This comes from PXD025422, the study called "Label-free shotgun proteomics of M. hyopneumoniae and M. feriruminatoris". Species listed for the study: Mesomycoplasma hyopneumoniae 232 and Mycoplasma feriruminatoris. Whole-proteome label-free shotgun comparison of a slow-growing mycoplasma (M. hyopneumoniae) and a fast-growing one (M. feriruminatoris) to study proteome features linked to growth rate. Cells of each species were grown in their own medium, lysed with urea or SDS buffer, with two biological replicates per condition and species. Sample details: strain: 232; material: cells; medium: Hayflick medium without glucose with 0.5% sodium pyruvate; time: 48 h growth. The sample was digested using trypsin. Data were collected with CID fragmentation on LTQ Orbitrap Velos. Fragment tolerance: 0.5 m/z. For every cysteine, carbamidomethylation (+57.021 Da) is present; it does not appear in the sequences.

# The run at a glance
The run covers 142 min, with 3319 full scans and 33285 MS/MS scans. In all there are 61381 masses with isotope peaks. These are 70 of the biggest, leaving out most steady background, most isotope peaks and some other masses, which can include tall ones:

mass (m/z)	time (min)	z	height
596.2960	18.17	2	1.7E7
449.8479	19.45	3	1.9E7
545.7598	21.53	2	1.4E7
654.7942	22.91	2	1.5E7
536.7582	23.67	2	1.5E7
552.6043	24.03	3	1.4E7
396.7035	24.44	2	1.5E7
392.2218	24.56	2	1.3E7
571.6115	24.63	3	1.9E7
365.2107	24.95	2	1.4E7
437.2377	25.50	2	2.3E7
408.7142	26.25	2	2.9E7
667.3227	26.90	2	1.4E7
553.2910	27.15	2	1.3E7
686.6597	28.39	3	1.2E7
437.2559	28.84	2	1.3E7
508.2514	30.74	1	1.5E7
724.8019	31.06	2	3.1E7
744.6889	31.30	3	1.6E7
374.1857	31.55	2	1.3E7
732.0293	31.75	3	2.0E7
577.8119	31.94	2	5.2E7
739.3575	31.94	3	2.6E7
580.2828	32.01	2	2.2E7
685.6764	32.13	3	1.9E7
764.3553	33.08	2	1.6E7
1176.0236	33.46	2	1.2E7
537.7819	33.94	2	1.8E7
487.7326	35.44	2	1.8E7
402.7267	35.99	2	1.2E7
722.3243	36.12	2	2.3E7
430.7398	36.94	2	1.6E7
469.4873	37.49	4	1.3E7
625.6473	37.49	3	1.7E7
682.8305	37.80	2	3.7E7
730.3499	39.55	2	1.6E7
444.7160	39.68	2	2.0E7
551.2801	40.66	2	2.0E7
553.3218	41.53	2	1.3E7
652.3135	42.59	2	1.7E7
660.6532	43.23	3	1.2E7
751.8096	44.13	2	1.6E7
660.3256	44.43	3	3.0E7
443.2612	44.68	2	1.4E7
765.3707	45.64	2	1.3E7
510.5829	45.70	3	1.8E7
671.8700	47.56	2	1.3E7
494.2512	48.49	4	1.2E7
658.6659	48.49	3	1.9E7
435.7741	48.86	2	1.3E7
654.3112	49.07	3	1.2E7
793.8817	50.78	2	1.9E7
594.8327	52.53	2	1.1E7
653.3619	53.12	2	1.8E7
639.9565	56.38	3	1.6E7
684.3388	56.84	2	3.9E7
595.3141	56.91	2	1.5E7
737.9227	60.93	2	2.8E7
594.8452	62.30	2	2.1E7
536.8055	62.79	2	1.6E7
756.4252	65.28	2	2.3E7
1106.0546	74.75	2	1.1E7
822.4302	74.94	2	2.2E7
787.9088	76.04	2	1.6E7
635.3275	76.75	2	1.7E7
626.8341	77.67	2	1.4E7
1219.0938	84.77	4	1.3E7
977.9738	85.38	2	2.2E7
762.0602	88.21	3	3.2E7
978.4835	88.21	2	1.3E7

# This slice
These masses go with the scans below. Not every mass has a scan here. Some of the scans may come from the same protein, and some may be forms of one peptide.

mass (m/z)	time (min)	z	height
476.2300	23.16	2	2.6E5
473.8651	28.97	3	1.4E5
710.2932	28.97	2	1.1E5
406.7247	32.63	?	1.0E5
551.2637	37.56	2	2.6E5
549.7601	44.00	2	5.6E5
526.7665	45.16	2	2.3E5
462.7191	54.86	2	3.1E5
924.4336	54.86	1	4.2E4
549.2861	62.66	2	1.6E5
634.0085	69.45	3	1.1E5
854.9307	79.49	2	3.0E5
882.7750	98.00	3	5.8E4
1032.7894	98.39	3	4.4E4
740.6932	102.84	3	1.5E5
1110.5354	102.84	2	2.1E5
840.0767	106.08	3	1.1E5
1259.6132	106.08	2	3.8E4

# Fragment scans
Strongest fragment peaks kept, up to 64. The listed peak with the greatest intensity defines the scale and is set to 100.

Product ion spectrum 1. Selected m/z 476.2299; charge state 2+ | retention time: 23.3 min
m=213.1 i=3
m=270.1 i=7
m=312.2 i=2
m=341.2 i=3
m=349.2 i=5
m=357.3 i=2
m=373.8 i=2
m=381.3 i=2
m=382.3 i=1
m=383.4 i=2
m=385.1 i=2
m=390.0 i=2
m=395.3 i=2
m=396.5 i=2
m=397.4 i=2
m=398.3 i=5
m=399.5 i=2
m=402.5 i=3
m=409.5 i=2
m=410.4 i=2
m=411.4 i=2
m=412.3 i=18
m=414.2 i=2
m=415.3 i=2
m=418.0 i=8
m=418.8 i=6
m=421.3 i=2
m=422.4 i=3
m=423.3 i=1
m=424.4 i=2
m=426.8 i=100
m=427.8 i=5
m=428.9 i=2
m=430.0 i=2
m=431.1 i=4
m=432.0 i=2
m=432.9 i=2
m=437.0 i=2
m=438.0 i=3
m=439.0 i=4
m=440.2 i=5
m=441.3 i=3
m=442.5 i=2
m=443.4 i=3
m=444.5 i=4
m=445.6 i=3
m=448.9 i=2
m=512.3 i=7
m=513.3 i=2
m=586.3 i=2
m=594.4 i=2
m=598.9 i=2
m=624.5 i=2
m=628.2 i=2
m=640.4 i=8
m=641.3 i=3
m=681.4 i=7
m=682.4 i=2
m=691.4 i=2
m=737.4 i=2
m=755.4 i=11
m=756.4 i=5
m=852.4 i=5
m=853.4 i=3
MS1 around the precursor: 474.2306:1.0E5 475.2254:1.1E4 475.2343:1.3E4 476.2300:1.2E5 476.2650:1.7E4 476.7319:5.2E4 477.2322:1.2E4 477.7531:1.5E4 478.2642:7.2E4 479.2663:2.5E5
Proposed sequence: VPDQYSSR
Confidence: fairly high, 90%
Competing matches: none close
From: Membrane lipoprotein (mhp640, Q5ZZR7, Mesomycoplasma hyopneumoniae)
Assigned peaks: 349.2 -> y3; 512.3 -> y4; 640.4 -> y5; 755.4 -> y6; 852.4 -> y7; 426.8 -> y7++; 440.2 -> b4; 418.0 -> y7-H2O++; 412.3 -> a4; 513.3 -> y4 13C; 641.3 -> y5 13C; 756.4 -> y6 13C; 853.4 -> y7 13C

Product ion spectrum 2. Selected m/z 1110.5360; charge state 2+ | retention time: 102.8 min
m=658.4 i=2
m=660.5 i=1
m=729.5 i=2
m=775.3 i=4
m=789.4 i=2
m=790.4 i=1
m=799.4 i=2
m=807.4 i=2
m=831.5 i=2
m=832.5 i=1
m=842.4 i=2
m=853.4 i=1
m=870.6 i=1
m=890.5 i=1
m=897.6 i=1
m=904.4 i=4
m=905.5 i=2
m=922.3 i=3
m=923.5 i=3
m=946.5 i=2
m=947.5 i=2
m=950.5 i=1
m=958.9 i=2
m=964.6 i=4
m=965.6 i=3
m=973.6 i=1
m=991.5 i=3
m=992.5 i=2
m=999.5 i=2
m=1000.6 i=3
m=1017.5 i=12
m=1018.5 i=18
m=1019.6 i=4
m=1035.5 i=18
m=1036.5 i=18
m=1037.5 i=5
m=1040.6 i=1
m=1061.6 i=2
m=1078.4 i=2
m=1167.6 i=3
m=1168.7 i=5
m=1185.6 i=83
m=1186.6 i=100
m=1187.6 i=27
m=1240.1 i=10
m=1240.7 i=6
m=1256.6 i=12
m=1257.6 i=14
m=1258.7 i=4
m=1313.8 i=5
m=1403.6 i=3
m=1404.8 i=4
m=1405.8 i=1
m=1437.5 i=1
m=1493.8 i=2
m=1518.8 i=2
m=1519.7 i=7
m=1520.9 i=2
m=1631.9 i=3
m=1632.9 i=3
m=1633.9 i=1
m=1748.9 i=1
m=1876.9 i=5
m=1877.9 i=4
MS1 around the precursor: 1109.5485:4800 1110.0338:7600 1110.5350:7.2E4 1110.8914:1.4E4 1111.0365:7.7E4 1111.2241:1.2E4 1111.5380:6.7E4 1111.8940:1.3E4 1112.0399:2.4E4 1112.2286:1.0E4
Proposed sequence: GTMWILDFAPPTDSSQQPTK
Confidence: fairly high, 90%
Competing matches: none close
From: Membrane lipoprotein (mhp640, Q5ZZR7, Mesomycoplasma hyopneumoniae)
Assigned peaks: 775.3 -> y7; 890.5 -> y8; 991.5 -> y9; 1185.6 -> y11; 1256.6 -> y12; 1403.6 -> y13; 1518.8 -> y14; 1631.9 -> y15; 964.6 -> b8; 1035.5 -> b9; 1167.6 -> y11-H2O; 1168.7 -> y11-NH3; 807.4 -> y15-H2O++; 799.4 -> b7-H2O; 1017.5 -> b9-H2O; 1018.5 -> b9-NH3; 992.5 -> y9 13C; 1019.6 -> b9-NH3 13C

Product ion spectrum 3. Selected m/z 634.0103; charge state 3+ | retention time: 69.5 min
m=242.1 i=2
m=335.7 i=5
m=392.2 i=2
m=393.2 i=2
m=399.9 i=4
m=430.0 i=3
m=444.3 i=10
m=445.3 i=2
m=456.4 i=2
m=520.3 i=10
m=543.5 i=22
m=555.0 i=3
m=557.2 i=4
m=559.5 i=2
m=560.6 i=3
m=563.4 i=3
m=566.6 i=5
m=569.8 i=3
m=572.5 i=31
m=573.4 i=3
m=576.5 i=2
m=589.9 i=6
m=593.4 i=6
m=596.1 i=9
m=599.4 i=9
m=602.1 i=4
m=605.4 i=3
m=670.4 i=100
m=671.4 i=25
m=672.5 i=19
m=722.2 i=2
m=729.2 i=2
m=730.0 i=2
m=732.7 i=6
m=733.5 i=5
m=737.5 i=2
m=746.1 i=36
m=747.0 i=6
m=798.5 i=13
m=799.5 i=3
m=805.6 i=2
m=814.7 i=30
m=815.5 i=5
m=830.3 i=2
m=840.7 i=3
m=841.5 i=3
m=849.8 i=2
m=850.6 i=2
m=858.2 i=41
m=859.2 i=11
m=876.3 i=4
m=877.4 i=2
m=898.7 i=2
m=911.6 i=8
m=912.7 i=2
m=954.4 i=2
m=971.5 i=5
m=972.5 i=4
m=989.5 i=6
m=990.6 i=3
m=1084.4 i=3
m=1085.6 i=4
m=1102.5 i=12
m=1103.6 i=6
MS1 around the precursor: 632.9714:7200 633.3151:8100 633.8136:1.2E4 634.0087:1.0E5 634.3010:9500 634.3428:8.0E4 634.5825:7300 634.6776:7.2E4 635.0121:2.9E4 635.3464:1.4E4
Proposed sequence: NASHFSMTILKPEVGIR
Confidence: high, 99%
Competing matches: none close
From: Membrane lipoprotein (mhp640, Q5ZZR7, Mesomycoplasma hyopneumoniae)
Assigned peaks: 444.3 -> y4; 670.4 -> y6; 335.7 -> y6++; 798.5 -> y7; 911.6 -> y8; 456.4 -> y8++; 563.4 -> y10++; 746.1 -> y13++; 814.7 -> y14++; 858.2 -> y15++; 572.5 -> y15+++; 596.1 -> y16+++; 557.2 -> b5; 876.3 -> b8; 989.5 -> b9; 1102.5 -> b10; 392.2 -> b4-H2O; 393.2 -> b4-NH3; 543.5 -> y14+++ or b10-NH3++; 445.3 -> y4 13C; 671.4 -> y6 13C; 799.5 -> y7 13C; 877.4 -> b8 13C; 912.7 -> y8 13C; 990.6 -> b9 13C; 1103.6 -> b10 13C

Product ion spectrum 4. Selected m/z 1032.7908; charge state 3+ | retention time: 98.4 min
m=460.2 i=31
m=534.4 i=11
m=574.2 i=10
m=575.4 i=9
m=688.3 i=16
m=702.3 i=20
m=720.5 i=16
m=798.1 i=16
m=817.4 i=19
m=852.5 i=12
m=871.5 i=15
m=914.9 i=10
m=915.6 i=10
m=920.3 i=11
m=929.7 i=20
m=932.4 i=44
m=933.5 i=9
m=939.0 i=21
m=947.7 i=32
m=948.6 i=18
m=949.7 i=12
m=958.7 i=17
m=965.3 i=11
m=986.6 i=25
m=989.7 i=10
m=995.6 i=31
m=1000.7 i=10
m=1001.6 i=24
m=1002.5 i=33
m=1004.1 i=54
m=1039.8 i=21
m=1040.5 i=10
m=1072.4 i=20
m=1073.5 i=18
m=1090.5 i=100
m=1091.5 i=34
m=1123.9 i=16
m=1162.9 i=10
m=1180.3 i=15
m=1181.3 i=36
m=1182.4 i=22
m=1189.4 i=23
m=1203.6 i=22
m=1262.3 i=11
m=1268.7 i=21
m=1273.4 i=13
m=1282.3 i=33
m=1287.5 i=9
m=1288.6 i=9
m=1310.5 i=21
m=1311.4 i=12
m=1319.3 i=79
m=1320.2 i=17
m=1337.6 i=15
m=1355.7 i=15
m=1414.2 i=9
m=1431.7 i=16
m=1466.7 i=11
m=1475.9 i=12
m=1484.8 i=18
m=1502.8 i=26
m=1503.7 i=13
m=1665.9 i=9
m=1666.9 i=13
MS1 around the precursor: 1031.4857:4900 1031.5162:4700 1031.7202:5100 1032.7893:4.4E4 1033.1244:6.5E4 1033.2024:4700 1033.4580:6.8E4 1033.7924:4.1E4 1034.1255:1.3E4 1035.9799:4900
Proposed sequence: IGYSLWMNSESSFYNNLASDENNPESK
Confidence: high, 99%
Competing matches: none close
From: Membrane lipoprotein (mhp640, Q5ZZR7, Mesomycoplasma hyopneumoniae)
Assigned peaks: 460.2 -> y4; 574.2 -> y5; 688.3 -> y6; 817.4 -> y7; 932.4 -> y8; 1090.5 -> y10; 1203.6 -> y11; 1431.7 -> y13; 798.1 -> y14++; 871.5 -> y15++; 914.9 -> y16++; 958.7 -> y17++; 1282.3 -> y22++; 534.4 -> b5; 720.5 -> b6; 1268.7 -> b11; 1355.7 -> b12; 1502.8 -> b13; 1665.9 -> b14; 947.7 -> b16++; 1004.1 -> b17++; 1039.8 -> b18++; 1262.3 -> b22++; 1319.3 -> b23++; 1475.9 -> b26++; 1002.5 -> y9-NH3; 702.3 -> b6-H2O; 1337.6 -> b12-H2O; 1466.7 -> b26-H2O++; 933.5 -> y8 13C; 1091.5 -> y10 13C; 1503.7 -> b13 13C

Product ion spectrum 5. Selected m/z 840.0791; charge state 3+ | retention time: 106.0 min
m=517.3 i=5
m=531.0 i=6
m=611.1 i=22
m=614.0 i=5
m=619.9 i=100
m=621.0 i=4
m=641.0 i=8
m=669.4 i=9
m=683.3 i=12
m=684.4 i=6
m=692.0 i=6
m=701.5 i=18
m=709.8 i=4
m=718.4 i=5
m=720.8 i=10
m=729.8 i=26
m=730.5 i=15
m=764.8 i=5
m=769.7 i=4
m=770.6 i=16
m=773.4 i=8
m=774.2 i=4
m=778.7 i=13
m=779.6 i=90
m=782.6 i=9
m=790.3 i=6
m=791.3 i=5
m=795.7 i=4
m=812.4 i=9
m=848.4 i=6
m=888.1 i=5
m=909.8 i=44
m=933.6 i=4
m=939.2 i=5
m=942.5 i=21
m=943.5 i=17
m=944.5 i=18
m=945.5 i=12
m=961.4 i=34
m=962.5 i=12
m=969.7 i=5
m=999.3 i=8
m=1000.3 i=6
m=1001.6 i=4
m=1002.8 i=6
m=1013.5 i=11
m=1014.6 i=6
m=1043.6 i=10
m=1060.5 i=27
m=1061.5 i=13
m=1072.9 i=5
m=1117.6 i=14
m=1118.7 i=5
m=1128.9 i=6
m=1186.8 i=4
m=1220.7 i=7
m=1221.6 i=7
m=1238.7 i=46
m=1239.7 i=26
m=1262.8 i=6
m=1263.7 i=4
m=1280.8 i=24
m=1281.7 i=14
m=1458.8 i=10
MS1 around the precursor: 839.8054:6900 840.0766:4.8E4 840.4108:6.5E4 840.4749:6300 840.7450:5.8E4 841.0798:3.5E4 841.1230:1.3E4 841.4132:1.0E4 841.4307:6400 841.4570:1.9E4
Proposed sequence: ENTDQLFIVGYPQATGDFFLDK
Confidence: fairly high, 90%
Competing matches: none close
From: Membrane lipoprotein (mhp640, Q5ZZR7, Mesomycoplasma hyopneumoniae)
Assigned peaks: 669.4 -> y5; 942.5 -> y8; 1013.5 -> y9; 1238.7 -> y11; 619.9 -> y11++; 1458.8 -> y13; 729.8 -> y13++; 779.6 -> y14++; 909.8 -> y16++; 848.4 -> b7; 961.4 -> b8; 1060.5 -> b9; 1117.6 -> b10; 1280.8 -> b11; 641.0 -> b11++; 999.3 -> b18++; 770.6 -> y14-H2O++; 683.3 -> b6-H2O; 944.5 -> b8-NH3; 1043.6 -> b9-NH3; 701.5 -> y12++ or b6; 945.5 -> b8-NH3 13C; 962.5 -> b8 13C; 1014.6 -> y9 13C; 1061.5 -> b9 13C; 1118.7 -> b10 13C; 1239.7 -> y11 13C; 1281.7 -> b11 13C

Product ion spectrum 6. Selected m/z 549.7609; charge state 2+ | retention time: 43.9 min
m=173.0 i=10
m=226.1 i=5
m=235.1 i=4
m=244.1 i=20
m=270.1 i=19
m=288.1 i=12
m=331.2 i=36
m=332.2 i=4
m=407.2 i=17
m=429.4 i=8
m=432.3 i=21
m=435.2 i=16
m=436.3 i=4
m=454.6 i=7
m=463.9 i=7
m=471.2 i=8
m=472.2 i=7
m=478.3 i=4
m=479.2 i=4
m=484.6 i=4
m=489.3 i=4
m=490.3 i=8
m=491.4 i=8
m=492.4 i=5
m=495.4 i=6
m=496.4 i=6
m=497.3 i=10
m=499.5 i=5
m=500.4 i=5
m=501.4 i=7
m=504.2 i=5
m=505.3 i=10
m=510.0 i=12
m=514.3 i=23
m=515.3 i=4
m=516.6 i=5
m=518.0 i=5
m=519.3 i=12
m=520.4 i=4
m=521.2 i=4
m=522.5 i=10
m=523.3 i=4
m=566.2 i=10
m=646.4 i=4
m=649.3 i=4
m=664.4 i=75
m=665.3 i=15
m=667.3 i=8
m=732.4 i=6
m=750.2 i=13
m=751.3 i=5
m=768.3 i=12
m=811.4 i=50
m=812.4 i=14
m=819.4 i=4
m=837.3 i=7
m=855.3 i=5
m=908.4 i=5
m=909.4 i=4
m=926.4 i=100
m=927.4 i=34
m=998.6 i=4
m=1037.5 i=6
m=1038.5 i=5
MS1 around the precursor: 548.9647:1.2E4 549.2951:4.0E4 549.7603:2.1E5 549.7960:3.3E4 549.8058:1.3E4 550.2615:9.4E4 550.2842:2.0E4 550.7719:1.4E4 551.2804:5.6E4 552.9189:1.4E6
Proposed sequence: ATDFMTTSPK
Confidence: high, 99%
Competing matches: none close
From: Membrane lipoprotein (mhp640, Q5ZZR7, Mesomycoplasma hyopneumoniae)
Assigned peaks: 244.1 -> y2; 331.2 -> y3; 432.3 -> y4; 664.4 -> y6; 811.4 -> y7; 926.4 -> y8; 463.9 -> y8++; 514.3 -> y9++; 173.0 -> b2; 288.1 -> b3; 435.2 -> b4; 566.2 -> b5; 667.3 -> b6; 768.3 -> b7; 855.3 -> b8; 226.1 -> y2-H2O; 646.4 -> y6-H2O; 908.4 -> y8-H2O; 505.3 -> y9-H2O++; 270.1 -> b3-H2O; 649.3 -> b6-H2O; 837.3 -> b8-H2O; 407.2 -> a4; 436.3 -> b4 13C; 665.3 -> y6 13C; 812.4 -> y7 13C; 927.4 -> y8 13C

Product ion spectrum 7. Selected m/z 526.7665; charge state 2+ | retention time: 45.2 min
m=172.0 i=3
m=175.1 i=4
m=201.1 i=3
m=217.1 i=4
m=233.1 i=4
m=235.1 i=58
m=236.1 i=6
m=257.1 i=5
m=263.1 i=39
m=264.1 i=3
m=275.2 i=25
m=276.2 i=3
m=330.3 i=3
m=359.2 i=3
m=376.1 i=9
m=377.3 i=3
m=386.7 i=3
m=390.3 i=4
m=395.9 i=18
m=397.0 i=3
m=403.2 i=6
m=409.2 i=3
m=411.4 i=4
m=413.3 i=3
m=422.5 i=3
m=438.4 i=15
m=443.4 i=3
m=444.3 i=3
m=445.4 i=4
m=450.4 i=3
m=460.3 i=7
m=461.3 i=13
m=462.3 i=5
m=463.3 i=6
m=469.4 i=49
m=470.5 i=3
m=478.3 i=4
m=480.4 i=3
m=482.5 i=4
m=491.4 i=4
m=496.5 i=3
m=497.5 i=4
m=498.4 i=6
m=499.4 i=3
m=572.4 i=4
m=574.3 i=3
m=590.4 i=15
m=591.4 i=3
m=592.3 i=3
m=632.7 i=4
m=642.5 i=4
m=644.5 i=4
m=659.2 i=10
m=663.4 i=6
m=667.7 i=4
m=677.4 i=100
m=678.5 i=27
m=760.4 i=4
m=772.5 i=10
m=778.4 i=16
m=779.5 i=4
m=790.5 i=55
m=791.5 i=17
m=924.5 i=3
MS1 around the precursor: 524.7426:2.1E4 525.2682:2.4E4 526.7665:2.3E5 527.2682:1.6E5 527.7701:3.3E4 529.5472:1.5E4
Proposed sequence: DFLSEADKK
Confidence: high, 99%
Competing matches: none close
From: Membrane lipoprotein (mhp640, Q5ZZR7, Mesomycoplasma hyopneumoniae)
Assigned peaks: 275.2 -> y2; 390.3 -> y3; 461.3 -> y4; 590.4 -> y5; 677.4 -> y6; 790.5 -> y7; 395.9 -> y7++; 469.4 -> y8++; 263.1 -> b2; 376.1 -> b3; 463.3 -> b4; 592.3 -> b5; 663.4 -> b6; 778.4 -> b7; 443.4 -> y4-H2O; 444.3 -> y4-NH3; 572.4 -> y5-H2O; 772.5 -> y7-H2O; 574.3 -> b5-H2O; 760.4 -> b7-H2O; 235.1 -> a2; 377.3 -> b3 13C; 462.3 -> y4 13C; 591.4 -> y5 13C; 678.5 -> y6 13C; 779.5 -> b7 13C; 791.5 -> y7 13C

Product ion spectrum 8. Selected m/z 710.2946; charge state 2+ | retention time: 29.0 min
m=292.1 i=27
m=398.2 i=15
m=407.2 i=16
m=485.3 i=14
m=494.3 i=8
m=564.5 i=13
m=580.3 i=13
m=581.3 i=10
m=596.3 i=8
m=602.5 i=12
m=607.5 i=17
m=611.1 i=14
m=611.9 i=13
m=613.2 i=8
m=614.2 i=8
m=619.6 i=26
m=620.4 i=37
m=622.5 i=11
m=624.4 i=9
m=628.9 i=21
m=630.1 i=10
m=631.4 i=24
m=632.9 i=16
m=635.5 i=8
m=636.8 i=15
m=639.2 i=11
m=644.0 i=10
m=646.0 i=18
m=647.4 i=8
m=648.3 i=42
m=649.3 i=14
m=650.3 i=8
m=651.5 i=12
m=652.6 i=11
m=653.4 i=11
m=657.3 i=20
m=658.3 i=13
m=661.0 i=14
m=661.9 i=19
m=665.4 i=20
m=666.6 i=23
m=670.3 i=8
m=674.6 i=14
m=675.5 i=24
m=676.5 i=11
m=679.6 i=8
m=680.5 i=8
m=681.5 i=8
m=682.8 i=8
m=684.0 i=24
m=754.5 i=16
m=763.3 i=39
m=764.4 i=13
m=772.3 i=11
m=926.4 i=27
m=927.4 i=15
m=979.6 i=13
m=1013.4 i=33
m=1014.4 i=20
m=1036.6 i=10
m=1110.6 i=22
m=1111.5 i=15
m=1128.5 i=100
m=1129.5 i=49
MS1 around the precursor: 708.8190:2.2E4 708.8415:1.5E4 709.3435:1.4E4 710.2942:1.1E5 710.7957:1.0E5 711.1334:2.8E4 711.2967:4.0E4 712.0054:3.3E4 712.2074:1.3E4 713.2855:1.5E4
Proposed sequence: YQDSYDYNHSK
Confidence: high, 99%
Competing matches: none close
From: Membrane lipoprotein (mhp640, Q5ZZR7, Mesomycoplasma hyopneumoniae)
Assigned peaks: 485.3 -> y4; 648.3 -> y5; 763.3 -> y6; 926.4 -> y7; 1013.4 -> y8; 1128.5 -> y9; 292.1 -> b2; 407.2 -> b3; 494.3 -> b4; 657.3 -> b5; 772.3 -> b6; 639.2 -> b5-H2O; 649.3 -> y5 13C; 764.4 -> y6 13C; 927.4 -> y7 13C; 1014.4 -> y8 13C; 1129.5 -> y9 13C

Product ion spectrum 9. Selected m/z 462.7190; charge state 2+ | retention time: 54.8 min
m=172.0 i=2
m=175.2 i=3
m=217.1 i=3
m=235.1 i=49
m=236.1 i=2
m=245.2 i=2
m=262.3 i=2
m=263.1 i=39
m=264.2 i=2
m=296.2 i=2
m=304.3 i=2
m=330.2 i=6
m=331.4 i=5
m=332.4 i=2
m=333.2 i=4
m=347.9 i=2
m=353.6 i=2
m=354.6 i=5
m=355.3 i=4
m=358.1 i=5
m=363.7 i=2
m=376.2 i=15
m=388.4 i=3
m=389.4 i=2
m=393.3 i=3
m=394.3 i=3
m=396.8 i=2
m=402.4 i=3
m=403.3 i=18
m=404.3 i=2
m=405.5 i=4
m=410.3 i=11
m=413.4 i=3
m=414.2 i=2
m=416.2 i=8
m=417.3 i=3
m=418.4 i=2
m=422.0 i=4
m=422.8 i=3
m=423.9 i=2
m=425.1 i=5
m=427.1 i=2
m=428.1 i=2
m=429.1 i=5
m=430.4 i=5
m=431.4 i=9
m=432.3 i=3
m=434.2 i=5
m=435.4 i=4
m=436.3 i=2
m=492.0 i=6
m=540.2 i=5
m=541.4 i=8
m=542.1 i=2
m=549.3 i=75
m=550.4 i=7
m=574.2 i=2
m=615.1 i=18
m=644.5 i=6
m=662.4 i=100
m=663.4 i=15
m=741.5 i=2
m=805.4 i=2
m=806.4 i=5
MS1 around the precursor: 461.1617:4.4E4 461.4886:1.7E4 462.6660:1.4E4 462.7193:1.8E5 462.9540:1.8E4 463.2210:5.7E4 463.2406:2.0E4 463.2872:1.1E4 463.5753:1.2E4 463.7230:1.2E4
Against scan 7, this peptide measures about 128.09 Da lighter. The peaks in common include that scan's b2, b3 and b6. Moved by the same mass: scan 7's y3 to 262.3 (y2 here), y4 to 333.2 (y3 here), y6 to 549.3 (y5 here), y7 to 662.4 (y6 here).
Proposed sequence: DFLSEADK
Confidence: high, 98%
Competing matches: none close
From: Membrane lipoprotein (mhp640, Q5ZZR7, Mesomycoplasma hyopneumoniae)
Assigned peaks: 262.3 -> y2; 333.2 -> y3; 549.3 -> y5; 662.4 -> y6; 263.1 -> b2; 376.2 -> b3; 663.4 -> b6; 235.1 -> a2; 550.4 -> y5 13C

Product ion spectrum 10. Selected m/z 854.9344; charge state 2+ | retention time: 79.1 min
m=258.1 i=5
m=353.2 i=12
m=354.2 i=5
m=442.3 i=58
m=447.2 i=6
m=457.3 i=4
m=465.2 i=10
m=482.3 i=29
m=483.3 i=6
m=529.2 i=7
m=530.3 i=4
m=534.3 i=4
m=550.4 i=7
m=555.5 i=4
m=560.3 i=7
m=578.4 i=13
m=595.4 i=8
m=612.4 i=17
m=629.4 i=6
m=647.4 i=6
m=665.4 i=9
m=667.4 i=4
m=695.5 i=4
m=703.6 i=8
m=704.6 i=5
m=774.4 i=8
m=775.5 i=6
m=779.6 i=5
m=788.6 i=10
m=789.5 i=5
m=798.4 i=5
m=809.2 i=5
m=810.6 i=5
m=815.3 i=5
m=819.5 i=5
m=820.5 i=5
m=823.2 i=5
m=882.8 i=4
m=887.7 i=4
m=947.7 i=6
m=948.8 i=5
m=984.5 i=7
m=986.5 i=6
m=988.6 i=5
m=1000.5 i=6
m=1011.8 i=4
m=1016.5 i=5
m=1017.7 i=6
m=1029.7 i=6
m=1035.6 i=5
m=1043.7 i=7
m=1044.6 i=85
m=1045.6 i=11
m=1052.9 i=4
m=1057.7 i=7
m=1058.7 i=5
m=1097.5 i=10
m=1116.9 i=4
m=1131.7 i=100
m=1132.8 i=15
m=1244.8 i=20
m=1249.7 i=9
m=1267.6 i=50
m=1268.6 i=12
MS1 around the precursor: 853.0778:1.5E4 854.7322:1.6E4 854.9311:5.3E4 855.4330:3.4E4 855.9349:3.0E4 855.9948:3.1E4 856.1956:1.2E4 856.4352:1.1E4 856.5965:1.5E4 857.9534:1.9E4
Proposed sequence: TAEYISPDGYGIPGIR
Confidence: high, 99%
Competing matches: none close
From: Membrane lipoprotein (mhp640, Q5ZZR7, Mesomycoplasma hyopneumoniae)
Assigned peaks: 442.3 -> y4; 555.5 -> y5; 612.4 -> y6; 775.5 -> y7; 1044.6 -> y10; 1131.7 -> y11; 1244.8 -> y12; 465.2 -> b4; 578.4 -> b5; 665.4 -> b6; 1097.5 -> b10; 1267.6 -> b12; 595.4 -> y6-NH3; 447.2 -> b4-H2O; 560.3 -> b5-H2O; 647.4 -> b6-H2O; 1249.7 -> b12-H2O; 550.4 -> a5; 1045.6 -> y10 13C; 1132.8 -> y11 13C; 1268.6 -> b12 13C

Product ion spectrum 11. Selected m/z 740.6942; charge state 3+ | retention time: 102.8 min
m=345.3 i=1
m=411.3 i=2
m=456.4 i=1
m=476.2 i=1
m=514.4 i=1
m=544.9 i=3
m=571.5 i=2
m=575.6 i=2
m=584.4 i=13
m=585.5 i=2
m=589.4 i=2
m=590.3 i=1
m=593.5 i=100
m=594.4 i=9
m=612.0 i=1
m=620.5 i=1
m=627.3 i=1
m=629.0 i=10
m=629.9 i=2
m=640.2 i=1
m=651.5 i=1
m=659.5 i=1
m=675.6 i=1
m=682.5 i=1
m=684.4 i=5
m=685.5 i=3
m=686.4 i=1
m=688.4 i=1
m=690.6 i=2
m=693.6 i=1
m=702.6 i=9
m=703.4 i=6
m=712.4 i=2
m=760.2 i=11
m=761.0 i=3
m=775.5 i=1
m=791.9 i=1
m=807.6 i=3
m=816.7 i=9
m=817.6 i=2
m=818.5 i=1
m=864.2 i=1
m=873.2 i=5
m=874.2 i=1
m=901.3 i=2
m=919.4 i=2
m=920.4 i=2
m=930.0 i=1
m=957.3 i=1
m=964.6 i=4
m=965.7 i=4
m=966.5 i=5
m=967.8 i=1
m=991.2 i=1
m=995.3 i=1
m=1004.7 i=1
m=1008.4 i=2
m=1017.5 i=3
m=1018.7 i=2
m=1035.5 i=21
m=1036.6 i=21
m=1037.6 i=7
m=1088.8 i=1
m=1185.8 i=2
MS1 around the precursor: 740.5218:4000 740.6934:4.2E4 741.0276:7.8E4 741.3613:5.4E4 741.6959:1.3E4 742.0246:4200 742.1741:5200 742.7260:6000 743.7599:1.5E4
Proposed sequence: GTMWILDFAPPTDSSQQPTK
Confidence: high, 99%
Competing matches: none close
From: Membrane lipoprotein (mhp640, Q5ZZR7, Mesomycoplasma hyopneumoniae)
Assigned peaks: 544.9 -> y10++; 593.5 -> y11++; 629.0 -> y12++; 760.2 -> y14++; 816.7 -> y15++; 873.2 -> y16++; 964.6 -> b8; 1035.5 -> b9; 807.6 -> y15-H2O++; 571.5 -> b5-H2O; 684.4 -> b6-H2O; 1017.5 -> b9-H2O; 584.4 -> y5-NH3 or y11-H2O++; 702.6 -> b6 or y13++; 685.5 -> b6-H2O 13C; 1018.7 -> b9-H2O 13C

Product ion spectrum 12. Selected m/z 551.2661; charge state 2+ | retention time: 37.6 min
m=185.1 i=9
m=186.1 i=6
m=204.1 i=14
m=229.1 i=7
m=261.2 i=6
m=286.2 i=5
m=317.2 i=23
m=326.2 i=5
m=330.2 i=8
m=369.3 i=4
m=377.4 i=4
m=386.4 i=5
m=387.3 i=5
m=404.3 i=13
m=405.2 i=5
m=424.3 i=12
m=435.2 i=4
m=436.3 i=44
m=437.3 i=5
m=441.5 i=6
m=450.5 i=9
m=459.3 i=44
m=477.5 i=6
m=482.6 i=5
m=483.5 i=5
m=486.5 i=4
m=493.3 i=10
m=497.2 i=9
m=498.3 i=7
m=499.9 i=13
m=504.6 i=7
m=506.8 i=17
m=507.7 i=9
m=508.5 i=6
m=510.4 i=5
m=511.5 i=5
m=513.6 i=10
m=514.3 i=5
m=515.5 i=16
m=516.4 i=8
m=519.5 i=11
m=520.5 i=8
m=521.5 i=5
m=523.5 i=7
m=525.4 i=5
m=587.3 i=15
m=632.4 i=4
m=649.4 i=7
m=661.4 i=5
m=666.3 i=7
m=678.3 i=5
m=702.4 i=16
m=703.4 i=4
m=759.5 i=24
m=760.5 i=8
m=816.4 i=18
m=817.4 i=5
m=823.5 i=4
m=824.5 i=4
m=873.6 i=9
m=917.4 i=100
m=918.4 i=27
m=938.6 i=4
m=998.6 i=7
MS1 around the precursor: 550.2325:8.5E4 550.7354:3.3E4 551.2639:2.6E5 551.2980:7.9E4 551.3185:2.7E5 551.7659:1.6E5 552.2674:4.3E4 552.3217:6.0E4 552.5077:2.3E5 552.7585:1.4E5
Proposed sequence: AITNDYYNK
Confidence: high, 99%
Competing matches: none close
From: Membrane lipoprotein (mhp640, Q5ZZR7, Mesomycoplasma hyopneumoniae)
Assigned peaks: 261.2 -> y2; 424.3 -> y3; 587.3 -> y4; 702.4 -> y5; 816.4 -> y6; 917.4 -> y7; 459.3 -> y7++; 185.1 -> b2; 286.2 -> b3; 678.3 -> b6; 506.8 -> y8-H2O++; 497.2 -> b5-H2O; 661.4 -> b6-NH3; 823.5 -> b7-H2O; 824.5 -> b7-NH3; 703.4 -> y5 13C; 817.4 -> y6 13C; 918.4 -> y7 13C

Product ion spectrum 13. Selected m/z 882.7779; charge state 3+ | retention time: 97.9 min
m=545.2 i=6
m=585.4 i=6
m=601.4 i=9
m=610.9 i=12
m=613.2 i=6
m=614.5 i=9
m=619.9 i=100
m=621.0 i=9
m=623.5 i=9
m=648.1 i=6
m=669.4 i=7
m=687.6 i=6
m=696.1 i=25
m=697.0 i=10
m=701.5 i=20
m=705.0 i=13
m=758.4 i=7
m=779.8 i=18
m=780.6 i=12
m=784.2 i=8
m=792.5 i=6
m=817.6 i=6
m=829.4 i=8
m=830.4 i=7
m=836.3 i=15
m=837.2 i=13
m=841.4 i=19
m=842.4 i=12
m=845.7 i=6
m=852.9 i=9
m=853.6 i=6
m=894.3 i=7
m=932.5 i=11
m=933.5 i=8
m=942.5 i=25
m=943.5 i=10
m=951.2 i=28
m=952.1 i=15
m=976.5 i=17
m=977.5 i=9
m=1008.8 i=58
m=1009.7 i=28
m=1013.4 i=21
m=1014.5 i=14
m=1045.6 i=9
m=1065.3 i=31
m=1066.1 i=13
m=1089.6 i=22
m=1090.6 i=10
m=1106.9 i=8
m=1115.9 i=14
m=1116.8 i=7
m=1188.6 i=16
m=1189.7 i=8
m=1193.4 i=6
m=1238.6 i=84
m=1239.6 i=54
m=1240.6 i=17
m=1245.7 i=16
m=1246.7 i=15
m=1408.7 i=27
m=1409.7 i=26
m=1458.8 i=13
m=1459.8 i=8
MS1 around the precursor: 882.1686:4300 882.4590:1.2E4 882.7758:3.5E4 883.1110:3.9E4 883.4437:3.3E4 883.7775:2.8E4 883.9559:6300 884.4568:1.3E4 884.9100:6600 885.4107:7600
Relative to scan 5, the neutral mass is about 128.10 Da heavier. Recurring here: scan 5's y5, y8, y9, y11, y11++ and y13. Shifted by that mass: that scan's b7 to 976.5 (b8 here), b8 to 1089.6 (b9 here), b9 to 1188.6 (b10 here), b10 to 1245.7 (b11 here), b11 to 1408.7 (b12 here).
Proposed sequence: KENTDQLFIVGYPQATGDFFLDK
Confidence: high, 99%
Competing matches: none close
From: Membrane lipoprotein (mhp640, Q5ZZR7, Mesomycoplasma hyopneumoniae)
Assigned peaks: 669.4 -> y5; 841.4 -> y7; 942.5 -> y8; 1013.4 -> y9; 1238.6 -> y11; 619.9 -> y11++; 701.5 -> y12++; 1458.8 -> y13; 836.3 -> y15++; 829.4 -> b7; 976.5 -> b8; 1089.6 -> b9; 1188.6 -> b10; 1245.7 -> b11; 623.5 -> b11++; 1408.7 -> b12; 705.0 -> b12++; 817.6 -> b14++; 852.9 -> b15++; 1193.4 -> b21++; 614.5 -> b11-H2O++; 696.1 -> b12-H2O++; 842.4 -> y7 13C; 943.5 -> y8 13C; 977.5 -> b8 13C; 1014.5 -> y9 13C; 1090.6 -> b9 13C; 1189.7 -> b10 13C; 1239.6 -> y11 13C; 1246.7 -> b11 13C; 1409.7 -> b12 13C; 1459.8 -> y13 13C

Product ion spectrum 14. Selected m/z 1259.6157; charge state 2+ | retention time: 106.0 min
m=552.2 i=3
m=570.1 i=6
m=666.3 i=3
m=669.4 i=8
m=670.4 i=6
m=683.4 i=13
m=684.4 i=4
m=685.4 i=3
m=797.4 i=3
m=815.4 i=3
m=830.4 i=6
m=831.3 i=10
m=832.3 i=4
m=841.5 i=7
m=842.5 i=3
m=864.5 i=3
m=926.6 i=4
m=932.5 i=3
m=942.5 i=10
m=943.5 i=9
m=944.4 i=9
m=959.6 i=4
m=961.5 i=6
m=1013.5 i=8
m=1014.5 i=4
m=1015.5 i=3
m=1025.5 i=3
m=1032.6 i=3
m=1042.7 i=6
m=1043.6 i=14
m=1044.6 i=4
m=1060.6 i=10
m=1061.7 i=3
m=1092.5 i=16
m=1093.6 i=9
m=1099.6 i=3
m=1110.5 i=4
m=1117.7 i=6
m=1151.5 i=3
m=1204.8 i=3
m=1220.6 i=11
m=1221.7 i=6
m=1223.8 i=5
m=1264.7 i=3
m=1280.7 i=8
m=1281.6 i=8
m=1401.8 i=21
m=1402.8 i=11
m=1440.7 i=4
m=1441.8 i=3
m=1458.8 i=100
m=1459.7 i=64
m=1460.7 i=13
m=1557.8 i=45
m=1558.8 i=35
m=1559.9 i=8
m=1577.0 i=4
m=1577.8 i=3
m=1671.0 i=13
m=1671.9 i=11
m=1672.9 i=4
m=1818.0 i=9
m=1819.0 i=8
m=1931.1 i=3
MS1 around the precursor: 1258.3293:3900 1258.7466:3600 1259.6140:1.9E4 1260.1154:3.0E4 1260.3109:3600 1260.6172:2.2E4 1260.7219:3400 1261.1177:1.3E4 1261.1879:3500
The same neutral mass as scan 5, in a different charge state and at about the same time. The peaks in common include that scan's b8, b9, b10, b11, y5, y8, y9 and y13.
Proposed sequence: ENTDQLFIVGYPQATGDFFLDK
Confidence: high, 99%
Competing matches: none close
From: Membrane lipoprotein (mhp640, Q5ZZR7, Mesomycoplasma hyopneumoniae)
Assigned peaks: 669.4 -> y5; 841.5 -> y7; 942.5 -> y8; 1013.5 -> y9; 1401.8 -> y12; 1458.8 -> y13; 1557.8 -> y14; 1671.0 -> y15; 1818.0 -> y16; 1931.1 -> y17; 961.5 -> b8; 1060.6 -> b9; 1117.7 -> b10; 1280.7 -> b11; 1220.6 -> y11-H2O; 1440.7 -> y13-H2O; 683.4 -> b6-H2O; 830.4 -> b7-H2O; 831.3 -> b7-NH3; 1042.7 -> b9-H2O; 1043.6 -> b9-NH3; 1099.6 -> b10-H2O; 1032.6 -> a9; 832.3 -> b7-NH3 13C; 842.5 -> y7 13C; 1014.5 -> y9 13C; 1044.6 -> b9-NH3 13C; 1061.7 -> b9 13C; 1402.8 -> y12 13C; 1459.7 -> y13 13C; 1558.8 -> y14 13C; 1671.9 -> y15 13C; 1819.0 -> y16 13C

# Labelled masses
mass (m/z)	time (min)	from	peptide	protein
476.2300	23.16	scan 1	VPDQYSSR	mhp640
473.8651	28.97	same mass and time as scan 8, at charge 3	YQDSYDYNHSK	mhp640
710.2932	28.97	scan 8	YQDSYDYNHSK	mhp640
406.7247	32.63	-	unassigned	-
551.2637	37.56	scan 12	AITNDYYNK	mhp640
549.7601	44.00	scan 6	ATDFMTTSPK	mhp640
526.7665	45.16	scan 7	DFLSEADKK	mhp640
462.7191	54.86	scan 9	DFLSEADK	mhp640
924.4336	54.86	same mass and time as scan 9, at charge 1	DFLSEADK	mhp640
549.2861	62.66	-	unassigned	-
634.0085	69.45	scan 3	NASHFSMTILKPEVGIR	mhp640
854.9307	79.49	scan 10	TAEYISPDGYGIPGIR	mhp640
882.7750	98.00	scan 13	KENTDQLFIVGYPQATGDFFLDK	mhp640
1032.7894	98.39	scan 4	IGYSLWMNSESSFYNNLASDENNPESK	mhp640
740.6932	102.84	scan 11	GTMWILDFAPPTDSSQQPTK	mhp640
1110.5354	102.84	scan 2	GTMWILDFAPPTDSSQQPTK	mhp640
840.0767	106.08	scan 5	ENTDQLFIVGYPQATGDFFLDK	mhp640
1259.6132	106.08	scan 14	ENTDQLFIVGYPQATGDFFLDK	mhp640

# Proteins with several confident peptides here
- Scans 1, 2, 3, 4, 5, 6, 7, 8, 9, 10, 11, 12, 13 and 14: 12 peptides of Membrane lipoprotein (mhp640, Q5ZZR7, Mesomycoplasma hyopneumoniae). These scans cover residues 360-379, 395-411, 448-463, 468-486, 511-518, 524-532 and 563-623 of its 822 residues.